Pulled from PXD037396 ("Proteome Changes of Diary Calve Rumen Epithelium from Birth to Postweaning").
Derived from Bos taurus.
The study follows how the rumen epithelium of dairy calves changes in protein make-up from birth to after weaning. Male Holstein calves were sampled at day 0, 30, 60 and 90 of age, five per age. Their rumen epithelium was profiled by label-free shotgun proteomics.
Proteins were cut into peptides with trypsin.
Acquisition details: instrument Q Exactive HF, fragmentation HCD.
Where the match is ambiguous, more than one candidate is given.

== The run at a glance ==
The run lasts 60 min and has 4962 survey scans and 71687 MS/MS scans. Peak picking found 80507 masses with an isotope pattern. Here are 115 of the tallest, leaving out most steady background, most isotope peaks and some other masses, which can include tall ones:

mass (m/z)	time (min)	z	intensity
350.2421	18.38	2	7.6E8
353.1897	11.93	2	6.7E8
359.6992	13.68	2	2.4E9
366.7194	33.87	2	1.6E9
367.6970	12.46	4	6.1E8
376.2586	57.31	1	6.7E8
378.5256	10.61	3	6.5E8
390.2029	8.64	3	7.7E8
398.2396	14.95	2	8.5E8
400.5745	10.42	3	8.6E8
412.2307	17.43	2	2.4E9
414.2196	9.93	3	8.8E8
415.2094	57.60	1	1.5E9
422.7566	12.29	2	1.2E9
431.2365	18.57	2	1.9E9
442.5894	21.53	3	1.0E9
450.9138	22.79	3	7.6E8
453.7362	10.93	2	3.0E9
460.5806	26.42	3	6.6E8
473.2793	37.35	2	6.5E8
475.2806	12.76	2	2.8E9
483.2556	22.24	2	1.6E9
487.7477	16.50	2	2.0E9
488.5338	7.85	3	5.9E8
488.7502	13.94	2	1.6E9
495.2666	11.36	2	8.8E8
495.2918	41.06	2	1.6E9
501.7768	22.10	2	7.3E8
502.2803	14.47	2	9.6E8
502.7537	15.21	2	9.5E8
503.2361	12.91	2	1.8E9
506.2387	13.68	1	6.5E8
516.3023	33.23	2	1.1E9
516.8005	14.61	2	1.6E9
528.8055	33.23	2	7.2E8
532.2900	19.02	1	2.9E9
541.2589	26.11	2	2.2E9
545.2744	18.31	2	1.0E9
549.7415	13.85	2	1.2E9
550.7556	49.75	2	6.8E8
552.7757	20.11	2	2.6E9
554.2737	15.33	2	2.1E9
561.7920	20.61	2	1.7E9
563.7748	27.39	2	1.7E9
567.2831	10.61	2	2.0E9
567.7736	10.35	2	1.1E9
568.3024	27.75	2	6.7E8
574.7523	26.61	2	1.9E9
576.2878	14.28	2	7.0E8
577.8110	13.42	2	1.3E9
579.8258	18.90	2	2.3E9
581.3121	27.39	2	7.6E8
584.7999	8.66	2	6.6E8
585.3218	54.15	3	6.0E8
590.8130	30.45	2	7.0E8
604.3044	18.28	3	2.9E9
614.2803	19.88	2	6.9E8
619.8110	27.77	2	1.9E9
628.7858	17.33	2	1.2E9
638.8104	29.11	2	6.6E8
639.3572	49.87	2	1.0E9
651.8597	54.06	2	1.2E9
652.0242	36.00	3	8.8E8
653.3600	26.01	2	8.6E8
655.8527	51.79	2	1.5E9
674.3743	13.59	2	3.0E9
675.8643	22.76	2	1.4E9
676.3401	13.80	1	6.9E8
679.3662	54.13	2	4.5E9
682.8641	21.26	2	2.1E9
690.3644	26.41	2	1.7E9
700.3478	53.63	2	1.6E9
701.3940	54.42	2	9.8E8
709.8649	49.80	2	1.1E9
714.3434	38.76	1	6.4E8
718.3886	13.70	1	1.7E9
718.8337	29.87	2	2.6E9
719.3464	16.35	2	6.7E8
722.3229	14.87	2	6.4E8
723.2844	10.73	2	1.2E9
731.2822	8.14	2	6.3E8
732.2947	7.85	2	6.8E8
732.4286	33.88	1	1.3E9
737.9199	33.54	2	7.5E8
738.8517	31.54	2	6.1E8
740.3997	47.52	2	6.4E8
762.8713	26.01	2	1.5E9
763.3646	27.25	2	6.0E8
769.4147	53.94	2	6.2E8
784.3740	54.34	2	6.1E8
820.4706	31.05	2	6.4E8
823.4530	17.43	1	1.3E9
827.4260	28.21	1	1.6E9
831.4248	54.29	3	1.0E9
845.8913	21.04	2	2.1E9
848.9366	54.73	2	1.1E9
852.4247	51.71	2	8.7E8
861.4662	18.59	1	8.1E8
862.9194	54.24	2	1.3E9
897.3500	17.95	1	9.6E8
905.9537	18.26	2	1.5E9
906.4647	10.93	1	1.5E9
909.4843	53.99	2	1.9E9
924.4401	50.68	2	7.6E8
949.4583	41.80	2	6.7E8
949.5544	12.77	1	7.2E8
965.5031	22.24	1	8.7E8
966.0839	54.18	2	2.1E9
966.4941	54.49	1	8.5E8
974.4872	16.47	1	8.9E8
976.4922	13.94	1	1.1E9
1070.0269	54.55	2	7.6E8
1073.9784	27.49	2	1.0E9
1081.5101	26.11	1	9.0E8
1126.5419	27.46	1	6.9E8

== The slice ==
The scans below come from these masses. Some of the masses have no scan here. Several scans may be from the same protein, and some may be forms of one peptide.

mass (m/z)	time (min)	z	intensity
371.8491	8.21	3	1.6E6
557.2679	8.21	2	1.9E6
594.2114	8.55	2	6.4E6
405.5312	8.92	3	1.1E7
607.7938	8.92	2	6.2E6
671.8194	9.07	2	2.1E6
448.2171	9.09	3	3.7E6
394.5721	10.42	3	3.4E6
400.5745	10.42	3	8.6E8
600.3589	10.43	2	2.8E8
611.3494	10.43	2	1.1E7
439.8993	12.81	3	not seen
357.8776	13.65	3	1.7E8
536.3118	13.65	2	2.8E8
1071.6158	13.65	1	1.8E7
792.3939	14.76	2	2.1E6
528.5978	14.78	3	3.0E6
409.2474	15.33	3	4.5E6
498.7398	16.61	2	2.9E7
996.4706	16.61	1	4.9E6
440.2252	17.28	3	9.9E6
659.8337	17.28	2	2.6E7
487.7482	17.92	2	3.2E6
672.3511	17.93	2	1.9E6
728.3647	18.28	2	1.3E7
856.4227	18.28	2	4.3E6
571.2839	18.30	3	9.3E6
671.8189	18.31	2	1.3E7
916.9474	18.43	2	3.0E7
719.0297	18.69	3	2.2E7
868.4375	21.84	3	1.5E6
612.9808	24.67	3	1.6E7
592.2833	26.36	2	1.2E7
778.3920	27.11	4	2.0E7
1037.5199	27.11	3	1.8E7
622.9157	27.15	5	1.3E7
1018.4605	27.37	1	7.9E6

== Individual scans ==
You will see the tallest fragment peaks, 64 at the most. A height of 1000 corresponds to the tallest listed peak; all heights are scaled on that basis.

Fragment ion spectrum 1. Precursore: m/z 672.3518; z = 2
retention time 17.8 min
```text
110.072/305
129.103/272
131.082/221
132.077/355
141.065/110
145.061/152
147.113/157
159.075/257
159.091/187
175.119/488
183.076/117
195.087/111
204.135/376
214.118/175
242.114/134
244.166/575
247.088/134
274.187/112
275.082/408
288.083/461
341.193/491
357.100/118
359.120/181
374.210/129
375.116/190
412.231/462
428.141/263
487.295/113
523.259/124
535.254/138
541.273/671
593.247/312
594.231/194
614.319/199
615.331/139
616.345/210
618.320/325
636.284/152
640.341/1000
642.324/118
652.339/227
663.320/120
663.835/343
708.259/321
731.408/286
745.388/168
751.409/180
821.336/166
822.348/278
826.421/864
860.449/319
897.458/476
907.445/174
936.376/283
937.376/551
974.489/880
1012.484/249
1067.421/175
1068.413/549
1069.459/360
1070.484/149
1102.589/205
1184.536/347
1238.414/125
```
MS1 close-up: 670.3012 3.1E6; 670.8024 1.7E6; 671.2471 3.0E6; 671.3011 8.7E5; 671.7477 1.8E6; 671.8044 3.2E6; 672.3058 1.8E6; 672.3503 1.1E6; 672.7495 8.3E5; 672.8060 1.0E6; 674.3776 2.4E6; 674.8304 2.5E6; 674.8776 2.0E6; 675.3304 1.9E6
Sequence: [Delta:H(2)C(2)]-NTKNEISELNR
ID confidence: 0.50
Fragment ions:
* 175.119 = y1
* 618.320 = y5
* 731.408 = y6
* 860.449 = y7
* 974.489 = y8
* 1102.589 = y9
* 141.065 = b1
* 242.114 = b2
* 214.118 = a2
* 663.835 = parent-NH3++

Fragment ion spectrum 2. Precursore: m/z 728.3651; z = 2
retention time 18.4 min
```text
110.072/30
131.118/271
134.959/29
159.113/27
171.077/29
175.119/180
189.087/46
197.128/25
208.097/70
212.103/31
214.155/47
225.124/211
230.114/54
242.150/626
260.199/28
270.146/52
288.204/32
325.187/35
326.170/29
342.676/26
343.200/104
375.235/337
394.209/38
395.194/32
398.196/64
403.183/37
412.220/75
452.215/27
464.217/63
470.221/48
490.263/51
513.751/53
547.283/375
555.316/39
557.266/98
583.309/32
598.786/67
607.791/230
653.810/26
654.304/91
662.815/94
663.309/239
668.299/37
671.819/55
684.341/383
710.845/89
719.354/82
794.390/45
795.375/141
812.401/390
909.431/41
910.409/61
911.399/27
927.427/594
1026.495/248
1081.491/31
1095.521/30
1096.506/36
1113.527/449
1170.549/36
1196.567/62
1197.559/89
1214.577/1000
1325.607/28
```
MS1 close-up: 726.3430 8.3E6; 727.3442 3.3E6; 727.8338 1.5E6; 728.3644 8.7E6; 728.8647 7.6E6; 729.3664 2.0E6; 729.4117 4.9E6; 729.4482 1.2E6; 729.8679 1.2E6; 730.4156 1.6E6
Sequence: LQTSVDQHGDSLR
ID confidence: 0.99
Fragment ions:
* 175.119 = y1
* 288.204 = y2
* 375.235 = y3
* 490.263 = y4
* 547.283 = y5
* 684.341 = y6
* 342.676 = y6++
* 812.401 = y7
* 927.427 = y8
* 464.217 = y8++
* 1026.495 = y9
* 513.751 = y9++
* 1113.527 = y10
* 557.266 = y10++
* 1214.577 = y11
* 607.791 = y11++
* 671.819 = y12++
* 242.150 = b2
* 343.200 = b3
* 1081.491 = b10
* 794.390 = y7-H2O
* 795.375 = y7-NH3
* 910.409 = y8-NH3
* 1095.521 = y10-H2O
* 1096.506 = y10-NH3
* 1196.567 = y11-H2O
* 1197.559 = y11-NH3
* 598.786 = y11-H2O++
* 1325.607 = y12-NH3
* 662.815 = y12-H2O++
* 663.309 = y12-NH3++
* 225.124 = b2-NH3
* 325.187 = b3-H2O
* 326.170 = b3-NH3
* 412.220 = b4-H2O
* 214.155 = a2
* 719.354 = parent-H2O++
* 171.077 = internal TS-H2O
* 189.087 = internal TS
* 212.103 = internal QT-H2O
* 230.114 = internal QT
* 403.183 = internal TSVD
* 110.072 = immonium H

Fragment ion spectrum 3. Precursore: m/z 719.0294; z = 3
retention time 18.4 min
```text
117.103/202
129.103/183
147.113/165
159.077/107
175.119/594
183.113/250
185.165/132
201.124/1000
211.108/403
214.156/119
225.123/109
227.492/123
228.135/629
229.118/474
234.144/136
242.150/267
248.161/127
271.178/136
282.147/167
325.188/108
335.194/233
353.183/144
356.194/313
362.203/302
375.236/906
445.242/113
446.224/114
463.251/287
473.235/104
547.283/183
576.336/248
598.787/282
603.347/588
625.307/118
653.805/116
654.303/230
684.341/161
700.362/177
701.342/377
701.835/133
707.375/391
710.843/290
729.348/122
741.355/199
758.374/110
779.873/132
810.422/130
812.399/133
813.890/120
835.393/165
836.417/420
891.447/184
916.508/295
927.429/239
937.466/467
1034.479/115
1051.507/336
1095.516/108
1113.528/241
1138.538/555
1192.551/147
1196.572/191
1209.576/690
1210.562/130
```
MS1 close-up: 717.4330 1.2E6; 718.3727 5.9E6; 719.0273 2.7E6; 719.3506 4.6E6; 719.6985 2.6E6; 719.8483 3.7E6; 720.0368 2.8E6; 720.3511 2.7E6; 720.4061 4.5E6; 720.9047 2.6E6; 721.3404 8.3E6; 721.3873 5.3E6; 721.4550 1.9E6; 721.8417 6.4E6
Sequence: VQQLQTSVDQHGDSLR[Deamidated]NTK
ID confidence: 0.30
Alternatives: VQQLQTSVDQHGDSLRN[Deamidated]TK (prob. 0.05)
Localization is not certain.
Fragment ions, assuming the first:
* 147.113 = y1
* 248.161 = y2
* 362.203 = y3
* 891.447 = y8
* 446.224 = y8++
* 729.348 = y13++
* 779.873 = y14++
* 228.135 = b2
* 356.194 = b3
* 129.103 = y1-H2O
* 1138.538 = y10-H2O
* 835.393 = y15-NH3++
* 211.108 = b2-NH3

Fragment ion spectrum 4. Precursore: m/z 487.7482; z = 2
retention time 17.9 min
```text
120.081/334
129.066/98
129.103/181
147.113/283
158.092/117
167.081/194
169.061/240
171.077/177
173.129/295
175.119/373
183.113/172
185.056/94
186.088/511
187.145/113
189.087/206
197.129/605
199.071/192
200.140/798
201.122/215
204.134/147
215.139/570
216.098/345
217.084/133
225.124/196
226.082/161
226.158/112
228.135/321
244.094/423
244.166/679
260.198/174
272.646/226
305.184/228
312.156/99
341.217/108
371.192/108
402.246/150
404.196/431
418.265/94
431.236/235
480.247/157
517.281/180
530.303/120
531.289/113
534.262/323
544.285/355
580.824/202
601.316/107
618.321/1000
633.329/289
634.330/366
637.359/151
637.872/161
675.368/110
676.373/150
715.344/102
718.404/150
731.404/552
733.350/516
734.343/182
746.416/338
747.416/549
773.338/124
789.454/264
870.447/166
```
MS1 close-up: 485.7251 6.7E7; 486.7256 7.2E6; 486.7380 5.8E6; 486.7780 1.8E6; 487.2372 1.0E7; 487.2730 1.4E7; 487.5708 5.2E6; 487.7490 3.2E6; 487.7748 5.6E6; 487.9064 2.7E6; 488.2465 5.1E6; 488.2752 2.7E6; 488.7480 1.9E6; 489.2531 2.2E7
Sequence: NEISELNR
ID confidence: 0.99
Fragment ions:
* 175.119 = y1
* 402.246 = y3
* 531.289 = y4
* 618.321 = y5
* 731.404 = y6
* 244.094 = b2
* 158.092 = y1-NH3
* 226.082 = b2-H2O
* 216.098 = a2

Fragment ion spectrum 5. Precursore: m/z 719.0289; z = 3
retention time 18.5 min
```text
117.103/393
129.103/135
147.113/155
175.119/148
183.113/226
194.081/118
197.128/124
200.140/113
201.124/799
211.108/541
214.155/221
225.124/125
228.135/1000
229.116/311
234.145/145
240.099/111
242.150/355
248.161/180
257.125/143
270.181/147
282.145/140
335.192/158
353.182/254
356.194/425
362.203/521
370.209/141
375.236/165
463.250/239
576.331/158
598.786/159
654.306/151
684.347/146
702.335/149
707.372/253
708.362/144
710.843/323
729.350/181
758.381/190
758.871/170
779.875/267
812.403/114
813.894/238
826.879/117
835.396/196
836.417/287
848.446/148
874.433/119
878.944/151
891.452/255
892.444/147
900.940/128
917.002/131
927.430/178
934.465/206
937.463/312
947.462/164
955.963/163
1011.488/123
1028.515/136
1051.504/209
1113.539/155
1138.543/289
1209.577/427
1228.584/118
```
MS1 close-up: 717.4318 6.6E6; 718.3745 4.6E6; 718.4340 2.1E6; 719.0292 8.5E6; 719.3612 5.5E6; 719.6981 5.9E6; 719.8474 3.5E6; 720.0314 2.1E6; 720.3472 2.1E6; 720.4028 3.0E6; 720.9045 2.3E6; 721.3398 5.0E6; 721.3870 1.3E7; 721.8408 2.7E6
Sequence: VQQLQTSVDQHGDSLR[Deamidated]NTK
ID confidence: 0.65
Alternatives: VQQLQTSVDQHGDSLRN[Deamidated]TK (prob. 0.25)
Localization is not certain.
Fragment ions, assuming the first:
* 147.113 = y1
* 248.161 = y2
* 362.203 = y3
* 891.452 = y8
* 1028.515 = y9
* 729.350 = y13++
* 779.875 = y14++
* 228.135 = b2
* 356.194 = b3
* 129.103 = y1-H2O
* 874.433 = y8-NH3
* 1011.488 = y9-NH3
* 1138.543 = y10-H2O
* 835.396 = y15-NH3++
* 955.963 = y17-NH3++
* 211.108 = b2-NH3
* 200.140 = a2
* 370.209 = internal QQL

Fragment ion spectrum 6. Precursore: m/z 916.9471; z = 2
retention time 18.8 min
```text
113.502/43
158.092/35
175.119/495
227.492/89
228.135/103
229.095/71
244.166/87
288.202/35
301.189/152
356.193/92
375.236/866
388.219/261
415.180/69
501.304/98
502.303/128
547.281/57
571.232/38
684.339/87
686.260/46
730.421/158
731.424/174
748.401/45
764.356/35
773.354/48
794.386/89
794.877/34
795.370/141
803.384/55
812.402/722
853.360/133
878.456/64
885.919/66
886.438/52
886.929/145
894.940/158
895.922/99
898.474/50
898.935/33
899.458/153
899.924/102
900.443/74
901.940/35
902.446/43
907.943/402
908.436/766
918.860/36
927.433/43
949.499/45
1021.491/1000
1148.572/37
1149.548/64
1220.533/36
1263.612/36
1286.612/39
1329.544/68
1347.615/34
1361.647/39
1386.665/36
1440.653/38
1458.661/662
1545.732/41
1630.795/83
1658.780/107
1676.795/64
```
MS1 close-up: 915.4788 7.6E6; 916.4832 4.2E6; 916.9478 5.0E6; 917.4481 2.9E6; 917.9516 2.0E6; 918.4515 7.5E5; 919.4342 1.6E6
Compared with scan 2, the neutral mass is about 377.16 Da heavier. Recurring here: that scan's y1, y2, y3, y5, y6 and y7. Moved by the same mass: that scan's b10 to 1458.661 (b13 here).
Sequence: VQQLQTSVDQHGDSLR + a sodium ion in place of a proton (+21.982 Da) (site open)
ID confidence: 0.90
Fragment ions:
* 175.119 = y1
* 288.202 = y2
* 375.236 = y3
* 547.281 = y5
* 684.339 = y6
* 812.402 = y7
* 803.384 = y14++
* 228.135 = b2
* 356.193 = b3
* 1021.491 = b9
* 1149.548 = b10
* 1286.612 = b11
* 1458.661 = b13
* 773.354 = b14++
* 1658.780 = b15
* 158.092 = y1-NH3
* 794.386 = y7-H2O
* 795.370 = y7-NH3
* 794.877 = y14-NH3++
* 1440.653 = b13-H2O
* 907.943 = parent-H2O++
* 908.436 = parent-NH3++

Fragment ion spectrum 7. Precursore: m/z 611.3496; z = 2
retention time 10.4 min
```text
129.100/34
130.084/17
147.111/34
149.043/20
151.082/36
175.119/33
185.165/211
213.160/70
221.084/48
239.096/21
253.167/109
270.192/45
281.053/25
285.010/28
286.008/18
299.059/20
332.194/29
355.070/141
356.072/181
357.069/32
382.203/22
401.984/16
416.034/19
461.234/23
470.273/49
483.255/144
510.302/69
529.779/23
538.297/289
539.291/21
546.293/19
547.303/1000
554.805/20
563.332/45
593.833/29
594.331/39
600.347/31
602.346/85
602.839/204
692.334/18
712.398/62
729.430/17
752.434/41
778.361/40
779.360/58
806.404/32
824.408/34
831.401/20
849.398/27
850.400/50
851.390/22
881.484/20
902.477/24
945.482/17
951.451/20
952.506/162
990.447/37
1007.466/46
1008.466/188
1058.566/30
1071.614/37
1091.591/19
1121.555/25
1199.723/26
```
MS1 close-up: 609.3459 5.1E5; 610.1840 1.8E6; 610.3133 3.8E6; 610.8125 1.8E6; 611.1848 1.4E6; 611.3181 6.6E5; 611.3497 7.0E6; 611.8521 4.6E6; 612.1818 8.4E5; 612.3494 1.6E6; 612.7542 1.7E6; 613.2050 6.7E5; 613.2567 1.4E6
Sequence: unknown

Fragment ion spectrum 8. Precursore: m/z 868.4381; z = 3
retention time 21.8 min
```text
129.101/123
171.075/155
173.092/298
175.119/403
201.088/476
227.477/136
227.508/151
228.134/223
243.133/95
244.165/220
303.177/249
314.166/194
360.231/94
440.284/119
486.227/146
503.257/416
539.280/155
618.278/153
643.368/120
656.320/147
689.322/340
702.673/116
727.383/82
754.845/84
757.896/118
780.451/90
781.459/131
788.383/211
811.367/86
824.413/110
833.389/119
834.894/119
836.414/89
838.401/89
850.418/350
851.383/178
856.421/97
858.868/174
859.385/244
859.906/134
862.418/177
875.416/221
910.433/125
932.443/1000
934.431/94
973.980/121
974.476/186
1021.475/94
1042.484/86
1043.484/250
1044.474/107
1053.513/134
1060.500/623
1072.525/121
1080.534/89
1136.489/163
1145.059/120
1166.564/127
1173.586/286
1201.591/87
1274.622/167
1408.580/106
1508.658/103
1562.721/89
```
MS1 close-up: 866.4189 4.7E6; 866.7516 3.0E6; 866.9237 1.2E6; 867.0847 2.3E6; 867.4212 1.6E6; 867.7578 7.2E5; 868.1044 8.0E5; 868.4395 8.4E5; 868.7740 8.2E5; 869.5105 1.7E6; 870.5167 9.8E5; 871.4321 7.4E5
Sequence: AEIENVKKQC[Carbamidomethyl]QTLQGSVADAEQR at M+1
ID confidence: 0.98
Fragment ions:
* 175.119 = y1
* 303.177 = y2
* 503.257 = y4
* 618.278 = y5
* 689.322 = y6
* 788.383 = y7
* 875.416 = y8
* 932.443 = y9
* 1060.500 = y10
* 1173.586 = y11
* 1274.622 = y12
* 1562.721 = y14
* 973.980 = y17++
* 1080.534 = y19++
* 1145.059 = y20++
* 1201.591 = y21++
* 201.088 = b2
* 314.166 = b3
* 656.320 = b6
* 486.227 = y4-NH3
* 1042.484 = y10-H2O
* 1043.484 = y10-NH3
* 173.092 = a2
* 862.418 = parent-NH3+++
* 243.133 = internal EI
* 974.476 = y17++ 13C

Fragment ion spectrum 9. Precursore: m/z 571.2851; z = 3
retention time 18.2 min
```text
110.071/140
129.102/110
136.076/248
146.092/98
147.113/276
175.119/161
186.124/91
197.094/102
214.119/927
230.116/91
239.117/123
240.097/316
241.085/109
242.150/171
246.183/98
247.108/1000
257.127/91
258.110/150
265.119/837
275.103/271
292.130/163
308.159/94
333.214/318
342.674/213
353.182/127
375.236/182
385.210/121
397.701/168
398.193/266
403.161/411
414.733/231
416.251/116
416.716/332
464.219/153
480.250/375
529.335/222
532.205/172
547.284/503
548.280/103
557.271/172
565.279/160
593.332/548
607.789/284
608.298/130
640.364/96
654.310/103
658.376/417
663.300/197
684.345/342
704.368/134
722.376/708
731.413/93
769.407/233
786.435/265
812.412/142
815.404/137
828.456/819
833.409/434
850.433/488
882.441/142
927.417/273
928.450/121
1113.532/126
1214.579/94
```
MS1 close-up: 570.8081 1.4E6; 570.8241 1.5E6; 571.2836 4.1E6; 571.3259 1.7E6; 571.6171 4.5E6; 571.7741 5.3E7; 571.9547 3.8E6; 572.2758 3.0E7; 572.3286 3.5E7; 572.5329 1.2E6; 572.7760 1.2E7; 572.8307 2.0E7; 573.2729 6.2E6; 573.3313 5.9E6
Relative to scan 2, the neutral mass is about 256.12 Da heavier. The two peak together, so the shorter may have broken off the longer in the ion source. The peaks in common include that scan's y5, y6, y6++, y8++, y10, y10++, y11 and y11++.
Sequence: QQLQTSVDQHGDSLR
ID confidence: 0.99
Fragment ions:
* 175.119 = y1
* 375.236 = y3
* 547.284 = y5
* 684.345 = y6
* 342.674 = y6++
* 464.219 = y8++
* 1113.532 = y10
* 557.271 = y10++
* 1214.579 = y11
* 607.789 = y11++
* 257.127 = b2
* 397.701 = y7-H2O++
* 398.193 = y7-NH3++
* 239.117 = b2-H2O
* 240.097 = b2-NH3
* 353.182 = b3-NH3
* 882.441 = b8-H2O
* 565.279 = parent-H2O+++
* 110.071 = immonium H

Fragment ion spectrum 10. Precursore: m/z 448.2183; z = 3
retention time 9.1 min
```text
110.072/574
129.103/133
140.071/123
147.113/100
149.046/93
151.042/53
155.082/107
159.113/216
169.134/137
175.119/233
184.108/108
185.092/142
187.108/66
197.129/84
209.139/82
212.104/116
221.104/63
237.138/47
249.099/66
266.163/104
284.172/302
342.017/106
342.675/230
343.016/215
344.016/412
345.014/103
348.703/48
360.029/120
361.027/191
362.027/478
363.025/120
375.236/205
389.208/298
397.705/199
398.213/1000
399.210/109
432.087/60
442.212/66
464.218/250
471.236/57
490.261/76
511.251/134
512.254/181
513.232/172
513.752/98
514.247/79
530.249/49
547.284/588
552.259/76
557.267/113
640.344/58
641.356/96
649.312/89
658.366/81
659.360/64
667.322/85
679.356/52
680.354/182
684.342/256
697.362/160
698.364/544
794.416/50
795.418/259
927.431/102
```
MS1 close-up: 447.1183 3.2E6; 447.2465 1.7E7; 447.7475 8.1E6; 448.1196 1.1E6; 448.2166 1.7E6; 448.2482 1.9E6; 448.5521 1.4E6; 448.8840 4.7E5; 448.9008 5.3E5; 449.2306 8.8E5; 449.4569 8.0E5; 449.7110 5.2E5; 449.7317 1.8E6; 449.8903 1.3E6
Against scan 2, the neutral mass is about 113.08 Da lighter. The peaks in common include that scan's y4, y5, y6, y6++, y8, y8++, y9++ and y10++.
Sequence: QTSVDQHGDSLR
ID confidence: 0.99
Fragment ions:
* 175.119 = y1
* 375.236 = y3
* 490.261 = y4
* 547.284 = y5
* 684.342 = y6
* 342.675 = y6++
* 927.431 = y8
* 464.218 = y8++
* 513.752 = y9++
* 557.267 = y10++
* 667.322 = y6-NH3
* 212.104 = b2-H2O
* 513.232 = b5-H2O
* 442.212 = parent-H2O+++
* 110.072 = immonium H

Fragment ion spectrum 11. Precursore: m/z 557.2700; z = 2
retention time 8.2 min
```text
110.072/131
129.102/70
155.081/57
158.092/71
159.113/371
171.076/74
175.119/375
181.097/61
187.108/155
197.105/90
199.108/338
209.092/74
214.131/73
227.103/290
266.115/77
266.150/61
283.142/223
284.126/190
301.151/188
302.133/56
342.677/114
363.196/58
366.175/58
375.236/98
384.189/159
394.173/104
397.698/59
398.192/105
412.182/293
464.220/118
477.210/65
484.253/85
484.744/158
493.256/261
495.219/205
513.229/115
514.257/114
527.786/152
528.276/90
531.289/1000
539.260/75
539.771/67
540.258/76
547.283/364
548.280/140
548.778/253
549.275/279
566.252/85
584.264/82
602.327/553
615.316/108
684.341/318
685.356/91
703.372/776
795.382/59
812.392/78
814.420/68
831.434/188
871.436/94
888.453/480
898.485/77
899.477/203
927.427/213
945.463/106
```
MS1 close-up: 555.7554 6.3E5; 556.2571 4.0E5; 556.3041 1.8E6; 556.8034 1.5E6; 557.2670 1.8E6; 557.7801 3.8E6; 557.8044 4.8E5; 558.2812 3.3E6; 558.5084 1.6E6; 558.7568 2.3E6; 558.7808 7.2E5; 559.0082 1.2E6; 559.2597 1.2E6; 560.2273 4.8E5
Relative to scan 10, this peptide measures about 229.11 Da lighter. Recurring here: that scan's y1, y3, y5, y6, y6++, y8 and y8++.
Sequence: SVDQHGDSLR
ID confidence: 0.99
Fragment ions:
* 175.119 = y1
* 375.236 = y3
* 547.283 = y5
* 684.341 = y6
* 342.677 = y6++
* 812.392 = y7
* 927.427 = y8
* 464.220 = y8++
* 187.108 = b2
* 302.133 = b3
* 284.126 = b5++
* 158.092 = y1-NH3
* 795.382 = y7-NH3
* 397.698 = y7-H2O++
* 398.192 = y7-NH3++
* 412.182 = b4-H2O
* 159.113 = a2
* 110.072 = immonium H

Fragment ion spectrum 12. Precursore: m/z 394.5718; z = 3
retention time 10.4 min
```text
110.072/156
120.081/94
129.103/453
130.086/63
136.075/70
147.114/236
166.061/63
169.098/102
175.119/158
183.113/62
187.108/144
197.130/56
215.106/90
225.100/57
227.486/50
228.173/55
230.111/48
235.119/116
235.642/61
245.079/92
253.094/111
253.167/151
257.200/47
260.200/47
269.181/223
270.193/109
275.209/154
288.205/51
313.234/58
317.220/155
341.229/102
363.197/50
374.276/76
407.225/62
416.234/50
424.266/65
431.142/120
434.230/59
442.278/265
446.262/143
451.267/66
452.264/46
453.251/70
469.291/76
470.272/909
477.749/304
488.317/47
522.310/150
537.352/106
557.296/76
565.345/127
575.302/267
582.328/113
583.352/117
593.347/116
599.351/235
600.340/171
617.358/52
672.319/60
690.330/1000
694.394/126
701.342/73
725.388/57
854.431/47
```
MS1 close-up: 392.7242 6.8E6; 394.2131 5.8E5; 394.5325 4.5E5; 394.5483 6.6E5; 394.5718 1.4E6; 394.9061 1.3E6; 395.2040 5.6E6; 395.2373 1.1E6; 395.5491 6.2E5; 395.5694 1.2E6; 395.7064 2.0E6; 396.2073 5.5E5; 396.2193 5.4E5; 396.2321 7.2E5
Sequence: LRAEIE[Dehydrated]NVKK
ID confidence: 0.70
Alternatives: LRAE[Dehydrated]IENVKK (prob. 0.10)
Localization is not certain.
Fragment ions, assuming the first:
* 147.114 = y1
* 275.209 = y2
* 374.276 = y3
* 488.317 = y4
* 599.351 = y5
* 270.193 = b2
* 341.229 = b3
* 470.272 = b4
* 235.642 = b4++
* 583.352 = b5
* 694.394 = b6
* 129.103 = y1-H2O
* 130.086 = y1-NH3
* 582.328 = y5-NH3
* 253.167 = b2-NH3
* 452.264 = b4-H2O
* 453.251 = b4-NH3
* 565.345 = b5-H2O
* 313.234 = a3
* 442.278 = a4

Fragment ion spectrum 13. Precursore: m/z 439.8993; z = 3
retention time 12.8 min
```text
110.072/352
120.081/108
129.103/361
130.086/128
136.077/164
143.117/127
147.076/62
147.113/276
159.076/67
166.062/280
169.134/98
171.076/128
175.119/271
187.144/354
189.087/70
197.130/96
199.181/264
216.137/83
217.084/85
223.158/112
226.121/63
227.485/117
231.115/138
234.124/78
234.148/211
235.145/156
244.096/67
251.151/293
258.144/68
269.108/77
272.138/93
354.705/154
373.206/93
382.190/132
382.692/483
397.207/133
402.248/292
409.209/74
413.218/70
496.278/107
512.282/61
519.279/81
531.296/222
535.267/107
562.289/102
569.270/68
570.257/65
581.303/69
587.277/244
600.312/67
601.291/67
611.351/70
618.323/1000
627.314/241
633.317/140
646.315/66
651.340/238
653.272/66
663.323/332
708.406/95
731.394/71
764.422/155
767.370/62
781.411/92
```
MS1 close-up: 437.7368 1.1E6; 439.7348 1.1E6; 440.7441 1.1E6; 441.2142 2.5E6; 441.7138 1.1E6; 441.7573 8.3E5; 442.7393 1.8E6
Compared with scan 4, the neutral mass is about 343.19 Da heavier. Shared peaks include that scan's y1, y3, y4, y5 and y6. Shifted by that mass: that scan's b2 to 587.277 (b5 here).
Sequence: NTKNEISELNR
ID confidence: 0.99
Fragment ions:
* 175.119 = y1
* 402.248 = y3
* 531.296 = y4
* 618.323 = y5
* 731.394 = y6
* 587.277 = b5
* 272.138 = y2-NH3
* 600.312 = y5-H2O
* 601.291 = y5-NH3
* 569.270 = b5-H2O
* 570.257 = b5-NH3
Probable second peptide in the scan: IHMVYSK (2+, m/z 439.24): y1 147.113, b2 251.151, b3 382.190, y3 397.207, y4 496.278, y5 627.314

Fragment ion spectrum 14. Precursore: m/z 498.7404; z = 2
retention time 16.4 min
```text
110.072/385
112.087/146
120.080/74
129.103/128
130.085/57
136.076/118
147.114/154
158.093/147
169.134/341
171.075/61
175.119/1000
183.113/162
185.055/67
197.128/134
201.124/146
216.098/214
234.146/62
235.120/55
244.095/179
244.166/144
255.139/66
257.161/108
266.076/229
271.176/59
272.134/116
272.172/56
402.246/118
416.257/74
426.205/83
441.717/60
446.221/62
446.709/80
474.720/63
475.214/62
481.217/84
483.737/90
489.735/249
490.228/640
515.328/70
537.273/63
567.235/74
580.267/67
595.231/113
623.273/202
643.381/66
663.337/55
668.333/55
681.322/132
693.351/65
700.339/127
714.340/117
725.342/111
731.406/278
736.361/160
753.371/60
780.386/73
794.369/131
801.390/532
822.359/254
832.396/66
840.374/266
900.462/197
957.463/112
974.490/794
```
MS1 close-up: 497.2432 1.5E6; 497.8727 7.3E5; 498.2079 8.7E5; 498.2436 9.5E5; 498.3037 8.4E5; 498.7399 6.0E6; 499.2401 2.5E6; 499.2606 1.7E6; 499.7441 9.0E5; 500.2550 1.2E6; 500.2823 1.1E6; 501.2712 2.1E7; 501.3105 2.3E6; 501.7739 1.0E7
Compared with scan 4, the neutral mass is about 21.98 Da heavier. Shared peaks include scan 4's b2, y1 and y3.
Sequence: NEISELNR and a sodium ion in place of a proton (+21.982 Da), position not fixed by the fragments
ID confidence: 0.90
Fragment ions:
* 175.119 = y1
* 402.246 = y3
* 441.717 = y7++
* 244.095 = b2
* 595.231 = b5
* 822.359 = b7
* 158.093 = y1-NH3
* 272.134 = y2-NH3
* 623.273 = y5-NH3
* 736.361 = y6-NH3
* 426.205 = b4-H2O
* 216.098 = a2
* 567.235 = a5
* 794.369 = a7
* 489.735 = parent-H2O++
* 490.228 = parent-NH3++
* 112.087 = immonium R-NH3

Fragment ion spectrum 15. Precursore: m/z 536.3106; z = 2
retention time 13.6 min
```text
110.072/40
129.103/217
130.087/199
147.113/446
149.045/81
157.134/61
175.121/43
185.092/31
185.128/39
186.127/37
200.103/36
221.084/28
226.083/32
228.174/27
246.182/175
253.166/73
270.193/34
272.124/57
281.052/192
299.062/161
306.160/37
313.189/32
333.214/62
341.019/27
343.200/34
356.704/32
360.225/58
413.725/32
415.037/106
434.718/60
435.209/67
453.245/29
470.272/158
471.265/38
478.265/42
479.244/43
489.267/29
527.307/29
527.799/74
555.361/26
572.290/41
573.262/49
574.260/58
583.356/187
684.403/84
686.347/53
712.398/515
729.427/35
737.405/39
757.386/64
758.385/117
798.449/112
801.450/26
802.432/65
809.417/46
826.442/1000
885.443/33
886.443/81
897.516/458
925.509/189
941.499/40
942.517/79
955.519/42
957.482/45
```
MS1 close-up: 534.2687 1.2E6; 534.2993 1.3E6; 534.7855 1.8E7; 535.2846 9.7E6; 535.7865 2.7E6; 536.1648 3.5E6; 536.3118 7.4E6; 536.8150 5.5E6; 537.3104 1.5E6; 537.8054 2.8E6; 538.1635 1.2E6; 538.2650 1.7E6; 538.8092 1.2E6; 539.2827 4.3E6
Sequence: LRAEIENVK
ID confidence: 0.99
Fragment ions:
* 147.113 = y1
* 246.182 = y2
* 360.225 = y3
* 489.267 = y4
* 802.432 = y7
* 270.193 = b2
* 470.272 = b4
* 583.356 = b5
* 712.398 = b6
* 356.704 = b6++
* 826.442 = b7
* 413.725 = b7++
* 925.509 = b8
* 129.103 = y1-H2O
* 130.087 = y1-NH3
* 343.200 = y3-NH3
* 941.499 = y8-NH3
* 253.166 = b2-NH3
* 453.245 = b4-NH3
* 809.417 = b7-NH3
* 555.361 = a5
* 684.403 = a6
* 798.449 = a7
* 897.516 = a8
* 527.307 = parent-H2O++
* 527.799 = parent-NH3++

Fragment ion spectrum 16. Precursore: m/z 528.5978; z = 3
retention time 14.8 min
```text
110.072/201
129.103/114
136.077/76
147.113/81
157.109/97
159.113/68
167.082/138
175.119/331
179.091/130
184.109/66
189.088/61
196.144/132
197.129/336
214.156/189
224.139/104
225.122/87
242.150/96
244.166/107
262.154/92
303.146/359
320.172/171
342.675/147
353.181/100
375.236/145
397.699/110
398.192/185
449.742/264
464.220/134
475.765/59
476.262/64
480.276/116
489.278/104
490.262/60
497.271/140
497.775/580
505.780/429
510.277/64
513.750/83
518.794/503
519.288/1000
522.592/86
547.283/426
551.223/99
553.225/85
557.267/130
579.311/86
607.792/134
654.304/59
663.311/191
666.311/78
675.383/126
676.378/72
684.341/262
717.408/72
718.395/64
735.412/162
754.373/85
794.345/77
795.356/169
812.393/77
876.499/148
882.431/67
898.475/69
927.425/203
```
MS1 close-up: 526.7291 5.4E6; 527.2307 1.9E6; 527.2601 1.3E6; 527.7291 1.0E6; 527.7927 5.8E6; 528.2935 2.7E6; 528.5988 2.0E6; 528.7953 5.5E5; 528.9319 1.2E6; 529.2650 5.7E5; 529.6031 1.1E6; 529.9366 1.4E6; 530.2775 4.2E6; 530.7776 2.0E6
Relative to scan 2, this peptide measures about 128.06 Da heavier. Recurring here: scan 2's y6, y6++, y7, y8, y8++, y9++, y10++ and y11++.
Sequence: QLQTSVDQHGDSLR
ID confidence: 0.99
Fragment ions:
* 175.119 = y1
* 375.236 = y3
* 490.262 = y4
* 547.283 = y5
* 684.341 = y6
* 342.675 = y6++
* 812.393 = y7
* 927.425 = y8
* 464.220 = y8++
* 513.750 = y9++
* 557.267 = y10++
* 607.792 = y11++
* 242.150 = b2
* 157.109 = y1-H2O
* 397.699 = y7-H2O++
* 398.192 = y7-NH3++
* 663.311 = y12-NH3++
* 224.139 = b2-H2O
* 225.122 = b2-NH3
* 353.181 = b3-NH3
* 754.373 = b7-H2O
* 882.431 = b8-H2O
* 214.156 = a2
* 522.592 = parent-H2O+++
* 110.072 = immonium H

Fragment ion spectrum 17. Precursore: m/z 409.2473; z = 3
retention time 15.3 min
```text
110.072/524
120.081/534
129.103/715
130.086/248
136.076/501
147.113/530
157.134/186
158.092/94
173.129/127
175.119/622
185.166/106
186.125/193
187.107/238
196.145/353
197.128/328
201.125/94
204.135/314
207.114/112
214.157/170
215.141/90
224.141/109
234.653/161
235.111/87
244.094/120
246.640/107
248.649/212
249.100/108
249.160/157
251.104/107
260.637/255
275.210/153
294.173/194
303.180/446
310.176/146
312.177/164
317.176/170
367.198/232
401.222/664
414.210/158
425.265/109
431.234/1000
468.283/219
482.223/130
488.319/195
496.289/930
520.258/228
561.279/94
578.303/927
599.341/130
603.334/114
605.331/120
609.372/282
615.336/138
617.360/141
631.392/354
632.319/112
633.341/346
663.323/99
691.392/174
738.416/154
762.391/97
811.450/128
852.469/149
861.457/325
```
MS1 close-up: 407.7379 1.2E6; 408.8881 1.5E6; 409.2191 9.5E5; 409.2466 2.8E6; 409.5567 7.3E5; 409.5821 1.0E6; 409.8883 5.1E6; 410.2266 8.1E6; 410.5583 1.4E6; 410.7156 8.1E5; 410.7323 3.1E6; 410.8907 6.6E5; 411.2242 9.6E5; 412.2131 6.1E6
Sequence: [Delta:H(2)C(2)]-LRAEIENVKK
ID confidence: 0.45
Fragment ions:
* 147.113 = y1
* 275.210 = y2
* 488.319 = y4
* 617.360 = y5
* 496.289 = b4
* 248.649 = b4++
* 609.372 = b5
* 738.416 = b6
* 852.469 = b7
* 129.103 = y1-H2O
* 130.086 = y1-NH3
* 175.119 = b3-H2O++

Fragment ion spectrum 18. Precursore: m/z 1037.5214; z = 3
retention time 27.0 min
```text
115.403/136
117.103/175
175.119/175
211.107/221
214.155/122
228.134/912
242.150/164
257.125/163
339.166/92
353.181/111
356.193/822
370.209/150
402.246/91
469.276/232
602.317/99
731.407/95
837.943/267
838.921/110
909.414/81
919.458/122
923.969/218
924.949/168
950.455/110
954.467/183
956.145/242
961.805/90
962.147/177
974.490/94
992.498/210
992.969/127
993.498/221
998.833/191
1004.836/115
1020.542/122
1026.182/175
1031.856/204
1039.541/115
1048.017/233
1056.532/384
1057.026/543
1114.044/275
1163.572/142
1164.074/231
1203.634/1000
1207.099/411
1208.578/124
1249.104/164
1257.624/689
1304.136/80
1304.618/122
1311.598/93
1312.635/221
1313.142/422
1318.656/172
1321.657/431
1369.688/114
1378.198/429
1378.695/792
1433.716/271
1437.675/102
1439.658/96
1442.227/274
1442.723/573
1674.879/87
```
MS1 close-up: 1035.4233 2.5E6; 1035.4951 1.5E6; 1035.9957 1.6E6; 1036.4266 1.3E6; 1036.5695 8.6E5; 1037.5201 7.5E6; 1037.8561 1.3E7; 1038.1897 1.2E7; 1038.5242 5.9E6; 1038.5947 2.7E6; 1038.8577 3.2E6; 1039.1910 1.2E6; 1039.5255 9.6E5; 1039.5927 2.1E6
Relative to scan 13, the neutral mass is about 1792.87 Da heavier. The peaks in common include scan 13's y1, y3 and y6.
Sequence: VQQLQTSVDQHGDSLRN[Deamidated]TKNEISELNR
ID confidence: 0.98
Fragment ions:
* 175.119 = y1
* 402.246 = y3
* 731.407 = y6
* 974.490 = y8
* 1203.634 = y10
* 602.317 = y10++
* 1318.656 = y11
* 1674.879 = y14
* 837.943 = y14++
* 923.969 = y16++
* 992.498 = y17++
* 1056.532 = y18++
* 1114.044 = y19++
* 1163.572 = y20++
* 1207.099 = y21++
* 1257.624 = y22++
* 1378.198 = y24++
* 1442.227 = y25++
* 228.134 = b2
* 356.193 = b3
* 469.276 = b4
* 1321.657 = b12
* 954.467 = b17++
* 1048.017 = y18-NH3++
* 1249.104 = y22-NH3++
* 1312.635 = y23-H2O++
* 1313.142 = y23-NH3++
* 1369.688 = y24-NH3++
* 1433.716 = y25-NH3++
* 211.107 = b2-NH3
* 339.166 = b3-NH3
* 1304.618 = b12-NH3
* 1031.856 = parent-NH3+++
* 214.155 = internal QL-CO
* 242.150 = internal QL
* 257.125 = internal QQ
* 370.209 = internal QQL
* 1057.026 = y18++ 13C
* 1164.074 = y20++ 13C
* 1378.695 = y24++ 13C
* 1442.723 = y25++ 13C

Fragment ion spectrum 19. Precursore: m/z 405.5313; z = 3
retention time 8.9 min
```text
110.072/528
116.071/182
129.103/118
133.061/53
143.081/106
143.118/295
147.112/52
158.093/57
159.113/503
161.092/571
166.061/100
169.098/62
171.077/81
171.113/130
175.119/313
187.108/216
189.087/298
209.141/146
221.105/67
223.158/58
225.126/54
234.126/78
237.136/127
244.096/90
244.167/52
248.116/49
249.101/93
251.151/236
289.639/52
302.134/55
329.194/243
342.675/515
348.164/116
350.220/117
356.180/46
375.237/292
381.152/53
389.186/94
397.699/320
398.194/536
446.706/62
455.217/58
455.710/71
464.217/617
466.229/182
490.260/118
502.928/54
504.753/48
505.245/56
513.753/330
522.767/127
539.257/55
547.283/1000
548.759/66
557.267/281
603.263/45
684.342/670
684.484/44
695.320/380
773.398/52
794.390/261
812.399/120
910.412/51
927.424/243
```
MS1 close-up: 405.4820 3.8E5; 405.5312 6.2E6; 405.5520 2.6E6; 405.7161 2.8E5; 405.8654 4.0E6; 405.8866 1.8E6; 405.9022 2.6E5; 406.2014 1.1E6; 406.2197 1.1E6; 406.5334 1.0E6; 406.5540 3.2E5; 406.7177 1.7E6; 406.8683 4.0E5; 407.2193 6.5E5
Against scan 11, this peptide measures about 101.05 Da heavier. Shared peaks include scan 11's y1, y3, y5, y6, y6++, y7, y8 and y8++.
Sequence: TSVDQHGDSLR
ID confidence: 0.99
Fragment ions:
* 175.119 = y1
* 375.237 = y3
* 490.260 = y4
* 547.283 = y5
* 684.342 = y6
* 342.675 = y6++
* 812.399 = y7
* 927.424 = y8
* 464.217 = y8++
* 513.753 = y9++
* 557.267 = y10++
* 189.087 = b2
* 158.093 = y1-NH3
* 794.390 = y7-H2O
* 397.699 = y7-H2O++
* 398.194 = y7-NH3++
* 455.217 = y8-H2O++
* 548.759 = y10-NH3++
* 171.077 = b2-H2O
* 161.092 = a2
* 159.113 = internal SV-CO
* 169.098 = internal SV-H2O
* 187.108 = internal SV
* 302.134 = internal SVD
* 381.152 = internal DQH
* 110.072 = immonium H

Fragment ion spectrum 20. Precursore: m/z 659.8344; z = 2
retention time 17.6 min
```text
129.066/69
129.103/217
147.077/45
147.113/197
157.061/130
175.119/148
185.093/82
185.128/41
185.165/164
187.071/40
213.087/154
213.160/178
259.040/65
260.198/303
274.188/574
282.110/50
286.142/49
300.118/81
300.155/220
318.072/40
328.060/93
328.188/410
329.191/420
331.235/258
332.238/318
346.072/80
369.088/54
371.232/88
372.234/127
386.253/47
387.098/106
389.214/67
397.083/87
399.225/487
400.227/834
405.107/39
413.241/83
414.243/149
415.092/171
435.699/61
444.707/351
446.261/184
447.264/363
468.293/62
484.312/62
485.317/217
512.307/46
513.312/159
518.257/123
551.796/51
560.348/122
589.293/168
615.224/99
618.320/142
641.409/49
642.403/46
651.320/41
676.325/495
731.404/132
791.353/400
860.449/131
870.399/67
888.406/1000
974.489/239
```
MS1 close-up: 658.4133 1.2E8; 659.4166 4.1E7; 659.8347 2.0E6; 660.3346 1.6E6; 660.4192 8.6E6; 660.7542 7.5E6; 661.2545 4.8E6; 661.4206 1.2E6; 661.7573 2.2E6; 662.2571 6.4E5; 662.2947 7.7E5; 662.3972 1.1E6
Compared with scan 13, the neutral mass is about 0.98 Da heavier. The peaks in common include that scan's y1, y5 and y6.
Sequence: N[Deamidated]TKNEISELNR
ID confidence: 0.85
Fragment ions:
* 175.119 = y1
* 618.320 = y5
* 731.404 = y6
* 860.449 = y7
* 974.489 = y8
* 551.796 = y9++
* 651.320 = parent-NH3++

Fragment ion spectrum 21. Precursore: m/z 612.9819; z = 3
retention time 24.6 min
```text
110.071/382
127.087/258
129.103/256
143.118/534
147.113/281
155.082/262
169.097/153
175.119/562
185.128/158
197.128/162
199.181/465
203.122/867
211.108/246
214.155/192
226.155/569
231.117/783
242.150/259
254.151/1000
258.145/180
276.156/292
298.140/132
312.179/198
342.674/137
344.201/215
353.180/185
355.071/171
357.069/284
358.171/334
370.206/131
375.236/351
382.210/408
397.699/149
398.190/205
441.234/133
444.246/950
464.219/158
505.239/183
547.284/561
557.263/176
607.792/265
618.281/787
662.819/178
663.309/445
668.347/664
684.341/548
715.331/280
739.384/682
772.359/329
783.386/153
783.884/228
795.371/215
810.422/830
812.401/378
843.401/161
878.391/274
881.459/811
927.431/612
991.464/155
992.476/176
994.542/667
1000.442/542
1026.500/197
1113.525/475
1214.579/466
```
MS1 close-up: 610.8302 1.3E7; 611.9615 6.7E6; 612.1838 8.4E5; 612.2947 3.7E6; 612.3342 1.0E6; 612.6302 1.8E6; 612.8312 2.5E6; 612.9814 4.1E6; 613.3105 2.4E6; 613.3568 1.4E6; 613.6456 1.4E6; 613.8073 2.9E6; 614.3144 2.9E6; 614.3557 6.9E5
Against scan 6, this peptide measures about 4.04 Da heavier. Shared peaks include that scan's y1, y3, y5, y6 and y7.
Sequence: [Delta:H(2)C(2)]-VQQLQTSVDQHGDSLR
ID confidence: 0.85
Fragment ions:
* 175.119 = y1
* 375.236 = y3
* 547.284 = y5
* 684.341 = y6
* 342.674 = y6++
* 812.401 = y7
* 927.431 = y8
* 464.219 = y8++
* 1026.500 = y9
* 1113.525 = y10
* 557.263 = y10++
* 1214.579 = y11
* 607.792 = y11++
* 254.151 = b2
* 382.210 = b3
* 795.371 = y7-NH3
* 397.699 = y7-H2O++
* 398.190 = y7-NH3++
* 505.239 = y9-NH3++
* 662.819 = y12-H2O++
* 663.309 = y12-NH3++
* 783.386 = y14-H2O++
* 783.884 = y14-NH3++
* 226.155 = a2
* 370.206 = internal QQL
* 110.071 = immonium H

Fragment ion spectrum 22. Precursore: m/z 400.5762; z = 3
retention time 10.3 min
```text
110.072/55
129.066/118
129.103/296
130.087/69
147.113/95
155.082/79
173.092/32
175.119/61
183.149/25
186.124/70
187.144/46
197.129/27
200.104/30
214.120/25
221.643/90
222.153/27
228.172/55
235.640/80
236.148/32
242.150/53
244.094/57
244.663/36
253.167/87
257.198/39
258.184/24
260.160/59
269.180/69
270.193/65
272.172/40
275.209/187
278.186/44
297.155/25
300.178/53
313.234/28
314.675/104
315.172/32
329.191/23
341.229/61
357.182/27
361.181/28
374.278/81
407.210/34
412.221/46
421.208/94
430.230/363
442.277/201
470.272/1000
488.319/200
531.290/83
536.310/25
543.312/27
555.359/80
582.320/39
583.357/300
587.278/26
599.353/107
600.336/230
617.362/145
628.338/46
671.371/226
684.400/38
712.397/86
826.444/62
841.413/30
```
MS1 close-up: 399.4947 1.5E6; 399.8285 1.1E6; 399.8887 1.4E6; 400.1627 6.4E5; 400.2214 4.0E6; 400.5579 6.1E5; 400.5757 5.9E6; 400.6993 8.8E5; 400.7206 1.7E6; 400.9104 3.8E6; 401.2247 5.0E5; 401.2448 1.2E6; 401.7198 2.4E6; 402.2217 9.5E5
Relative to scan 15, the neutral mass is about 128.10 Da heavier. The peaks in common include that scan's b2, b4, b5, b6, b7 and y1. Shifted by that mass: that scan's y2 to 374.278 (y3 here), y3 to 488.319 (y4 here), y4 to 617.362 (y5 here).
Sequence: LRAEIENVKK
ID confidence: 0.99
Fragment ions:
* 147.113 = y1
* 275.209 = y2
* 374.278 = y3
* 488.319 = y4
* 244.663 = y4++
* 617.362 = y5
* 270.193 = b2
* 341.229 = b3
* 470.272 = b4
* 235.640 = b4++
* 583.357 = b5
* 712.397 = b6
* 826.444 = b7
* 129.103 = y1-H2O
* 130.087 = y1-NH3
* 257.198 = y2-H2O
* 258.184 = y2-NH3
* 236.148 = y4-NH3++
* 599.353 = y5-H2O
* 600.336 = y5-NH3
* 300.178 = y5-H2O++
* 253.167 = b2-NH3
* 313.234 = a3
* 442.277 = a4
* 555.359 = a5
* 684.400 = a6
* 186.124 = internal NV-CO
* 214.120 = internal NV
* 228.172 = internal VK
* 244.094 = internal EN

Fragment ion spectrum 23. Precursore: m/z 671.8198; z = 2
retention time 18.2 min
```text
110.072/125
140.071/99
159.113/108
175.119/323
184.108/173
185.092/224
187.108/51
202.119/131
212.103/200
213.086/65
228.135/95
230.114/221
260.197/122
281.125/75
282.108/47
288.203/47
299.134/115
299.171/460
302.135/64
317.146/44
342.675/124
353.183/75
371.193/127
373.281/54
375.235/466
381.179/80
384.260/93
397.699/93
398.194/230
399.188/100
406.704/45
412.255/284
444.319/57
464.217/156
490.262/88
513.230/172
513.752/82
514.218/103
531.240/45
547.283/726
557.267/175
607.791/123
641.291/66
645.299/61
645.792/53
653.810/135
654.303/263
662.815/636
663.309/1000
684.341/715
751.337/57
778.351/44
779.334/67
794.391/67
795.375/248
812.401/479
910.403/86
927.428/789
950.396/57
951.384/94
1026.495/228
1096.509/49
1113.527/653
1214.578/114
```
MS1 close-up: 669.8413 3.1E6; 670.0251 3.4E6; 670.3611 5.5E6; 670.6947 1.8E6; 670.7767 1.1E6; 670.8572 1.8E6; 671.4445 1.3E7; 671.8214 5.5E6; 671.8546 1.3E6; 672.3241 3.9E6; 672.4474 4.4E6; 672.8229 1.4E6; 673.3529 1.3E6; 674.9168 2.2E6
The same neutral mass as scan 10, at another charge, but 9 min later. Shared peaks include scan 10's y4, y5, y6, y6++, y8, y8++, y9++ and y10++.
Sequence: QTSVDQHGDSLR
ID confidence: 0.99
Fragment ions:
* 175.119 = y1
* 288.203 = y2
* 375.235 = y3
* 490.262 = y4
* 547.283 = y5
* 684.341 = y6
* 342.675 = y6++
* 812.401 = y7
* 406.704 = y7++
* 927.428 = y8
* 464.217 = y8++
* 1026.495 = y9
* 513.752 = y9++
* 1113.527 = y10
* 557.267 = y10++
* 1214.578 = y11
* 607.791 = y11++
* 230.114 = b2
* 317.146 = b3
* 531.240 = b5
* 794.391 = y7-H2O
* 795.375 = y7-NH3
* 397.699 = y7-H2O++
* 398.194 = y7-NH3++
* 910.403 = y8-NH3
* 1096.509 = y10-NH3
* 212.103 = b2-H2O
* 213.086 = b2-NH3
* 299.134 = b3-H2O
* 399.188 = b4-NH3
* 513.230 = b5-H2O
* 514.218 = b5-NH3
* 641.291 = b6-H2O
* 778.351 = b7-H2O
* 779.334 = b7-NH3
* 950.396 = b9-H2O
* 951.384 = b9-NH3
* 202.119 = a2
* 662.815 = parent-H2O++
* 663.309 = parent-NH3++
* 159.113 = internal SV-CO
* 187.108 = internal SV
* 302.135 = internal SVD
* 110.072 = immonium H

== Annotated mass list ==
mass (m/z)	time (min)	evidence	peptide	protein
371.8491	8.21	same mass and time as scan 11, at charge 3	SVDQHGDSLR	KRT4
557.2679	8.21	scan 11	SVDQHGDSLR	KRT4
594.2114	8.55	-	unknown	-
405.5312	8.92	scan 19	TSVDQHGDSLR	KRT4
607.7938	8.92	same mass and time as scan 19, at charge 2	TSVDQHGDSLR	KRT4
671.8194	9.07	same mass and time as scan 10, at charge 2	QTSVDQHGDSLR	KRT4
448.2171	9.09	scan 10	QTSVDQHGDSLR	KRT4
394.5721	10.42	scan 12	LRAEIE[Dehydrated]NVKK (uncertain)	KRT4, if the peptide is right
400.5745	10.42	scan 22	LRAEIENVKK	KRT4
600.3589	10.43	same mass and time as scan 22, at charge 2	LRAEIENVKK	KRT4
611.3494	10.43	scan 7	unknown	-
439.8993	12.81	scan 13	NTKNEISELNR	KRT4
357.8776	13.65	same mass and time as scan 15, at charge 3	LRAEIENVK	KRT4
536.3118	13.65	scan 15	LRAEIENVK	KRT4
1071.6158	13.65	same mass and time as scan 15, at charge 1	LRAEIENVK	KRT4
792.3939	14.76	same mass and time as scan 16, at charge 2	QLQTSVDQHGDSLR	KRT4
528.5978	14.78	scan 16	QLQTSVDQHGDSLR	KRT4
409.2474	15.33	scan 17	[Delta:H(2)C(2)]-LRAEIENVKK (only a guess)	KRT4, if the peptide is right
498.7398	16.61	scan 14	NEISELNR plus a sodium ion in place of a proton (+21.982 Da), site not determined	KRT4
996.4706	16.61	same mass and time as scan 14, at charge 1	NEISELNR, carrying a sodium ion in place of a proton (+21.982 Da) at an undetermined site	KRT4
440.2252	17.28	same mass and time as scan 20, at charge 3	N[Deamidated]TKNEISELNR	KRT4
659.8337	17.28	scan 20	N[Deamidated]TKNEISELNR	KRT4
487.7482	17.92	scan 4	NEISELNR	KRT4
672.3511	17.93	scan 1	[Delta:H(2)C(2)]-NTKNEISELNR (uncertain)	KRT4, if the peptide is right
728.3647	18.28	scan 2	LQTSVDQHGDSLR	KRT4
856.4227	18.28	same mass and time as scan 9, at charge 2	QQLQTSVDQHGDSLR	KRT4
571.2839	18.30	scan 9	QQLQTSVDQHGDSLR	KRT4
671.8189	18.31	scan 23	QTSVDQHGDSLR	KRT4
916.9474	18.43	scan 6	VQQLQTSVDQHGDSLR, carrying a sodium ion in place of a proton (+21.982 Da) at an undetermined site	KRT4
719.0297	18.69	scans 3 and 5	VQQLQTSVDQHGDSLR[Deamidated]NTK (site uncertain)	KRT4
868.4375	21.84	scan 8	AEIENVKKQC[Carbamidomethyl]QTLQGSVADAEQR at M+1	KRT4
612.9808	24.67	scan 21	[Delta:H(2)C(2)]-VQQLQTSVDQHGDSLR	KRT4
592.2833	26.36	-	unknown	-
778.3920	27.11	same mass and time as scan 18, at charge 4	VQQLQTSVDQHGDSLRN[Deamidated]TKNEISELNR	KRT4
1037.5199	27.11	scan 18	VQQLQTSVDQHGDSLRN[Deamidated]TKNEISELNR	KRT4
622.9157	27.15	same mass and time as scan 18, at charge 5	VQQLQTSVDQHGDSLRN[Deamidated]TKNEISELNR	KRT4
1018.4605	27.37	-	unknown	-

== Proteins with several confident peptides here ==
- Scans 2, 4, 5, 6, 8, 9, 10, 11, 13, 14, 15, 16, 18, 19, 20, 21, 22 and 23: 14 peptides of KRT4 protein (KRT4, A4IFP2). These scans cover residues 344-370 and 375-399 of its 549 residues. Scans 1, 3, 12 and 17 may belong here too.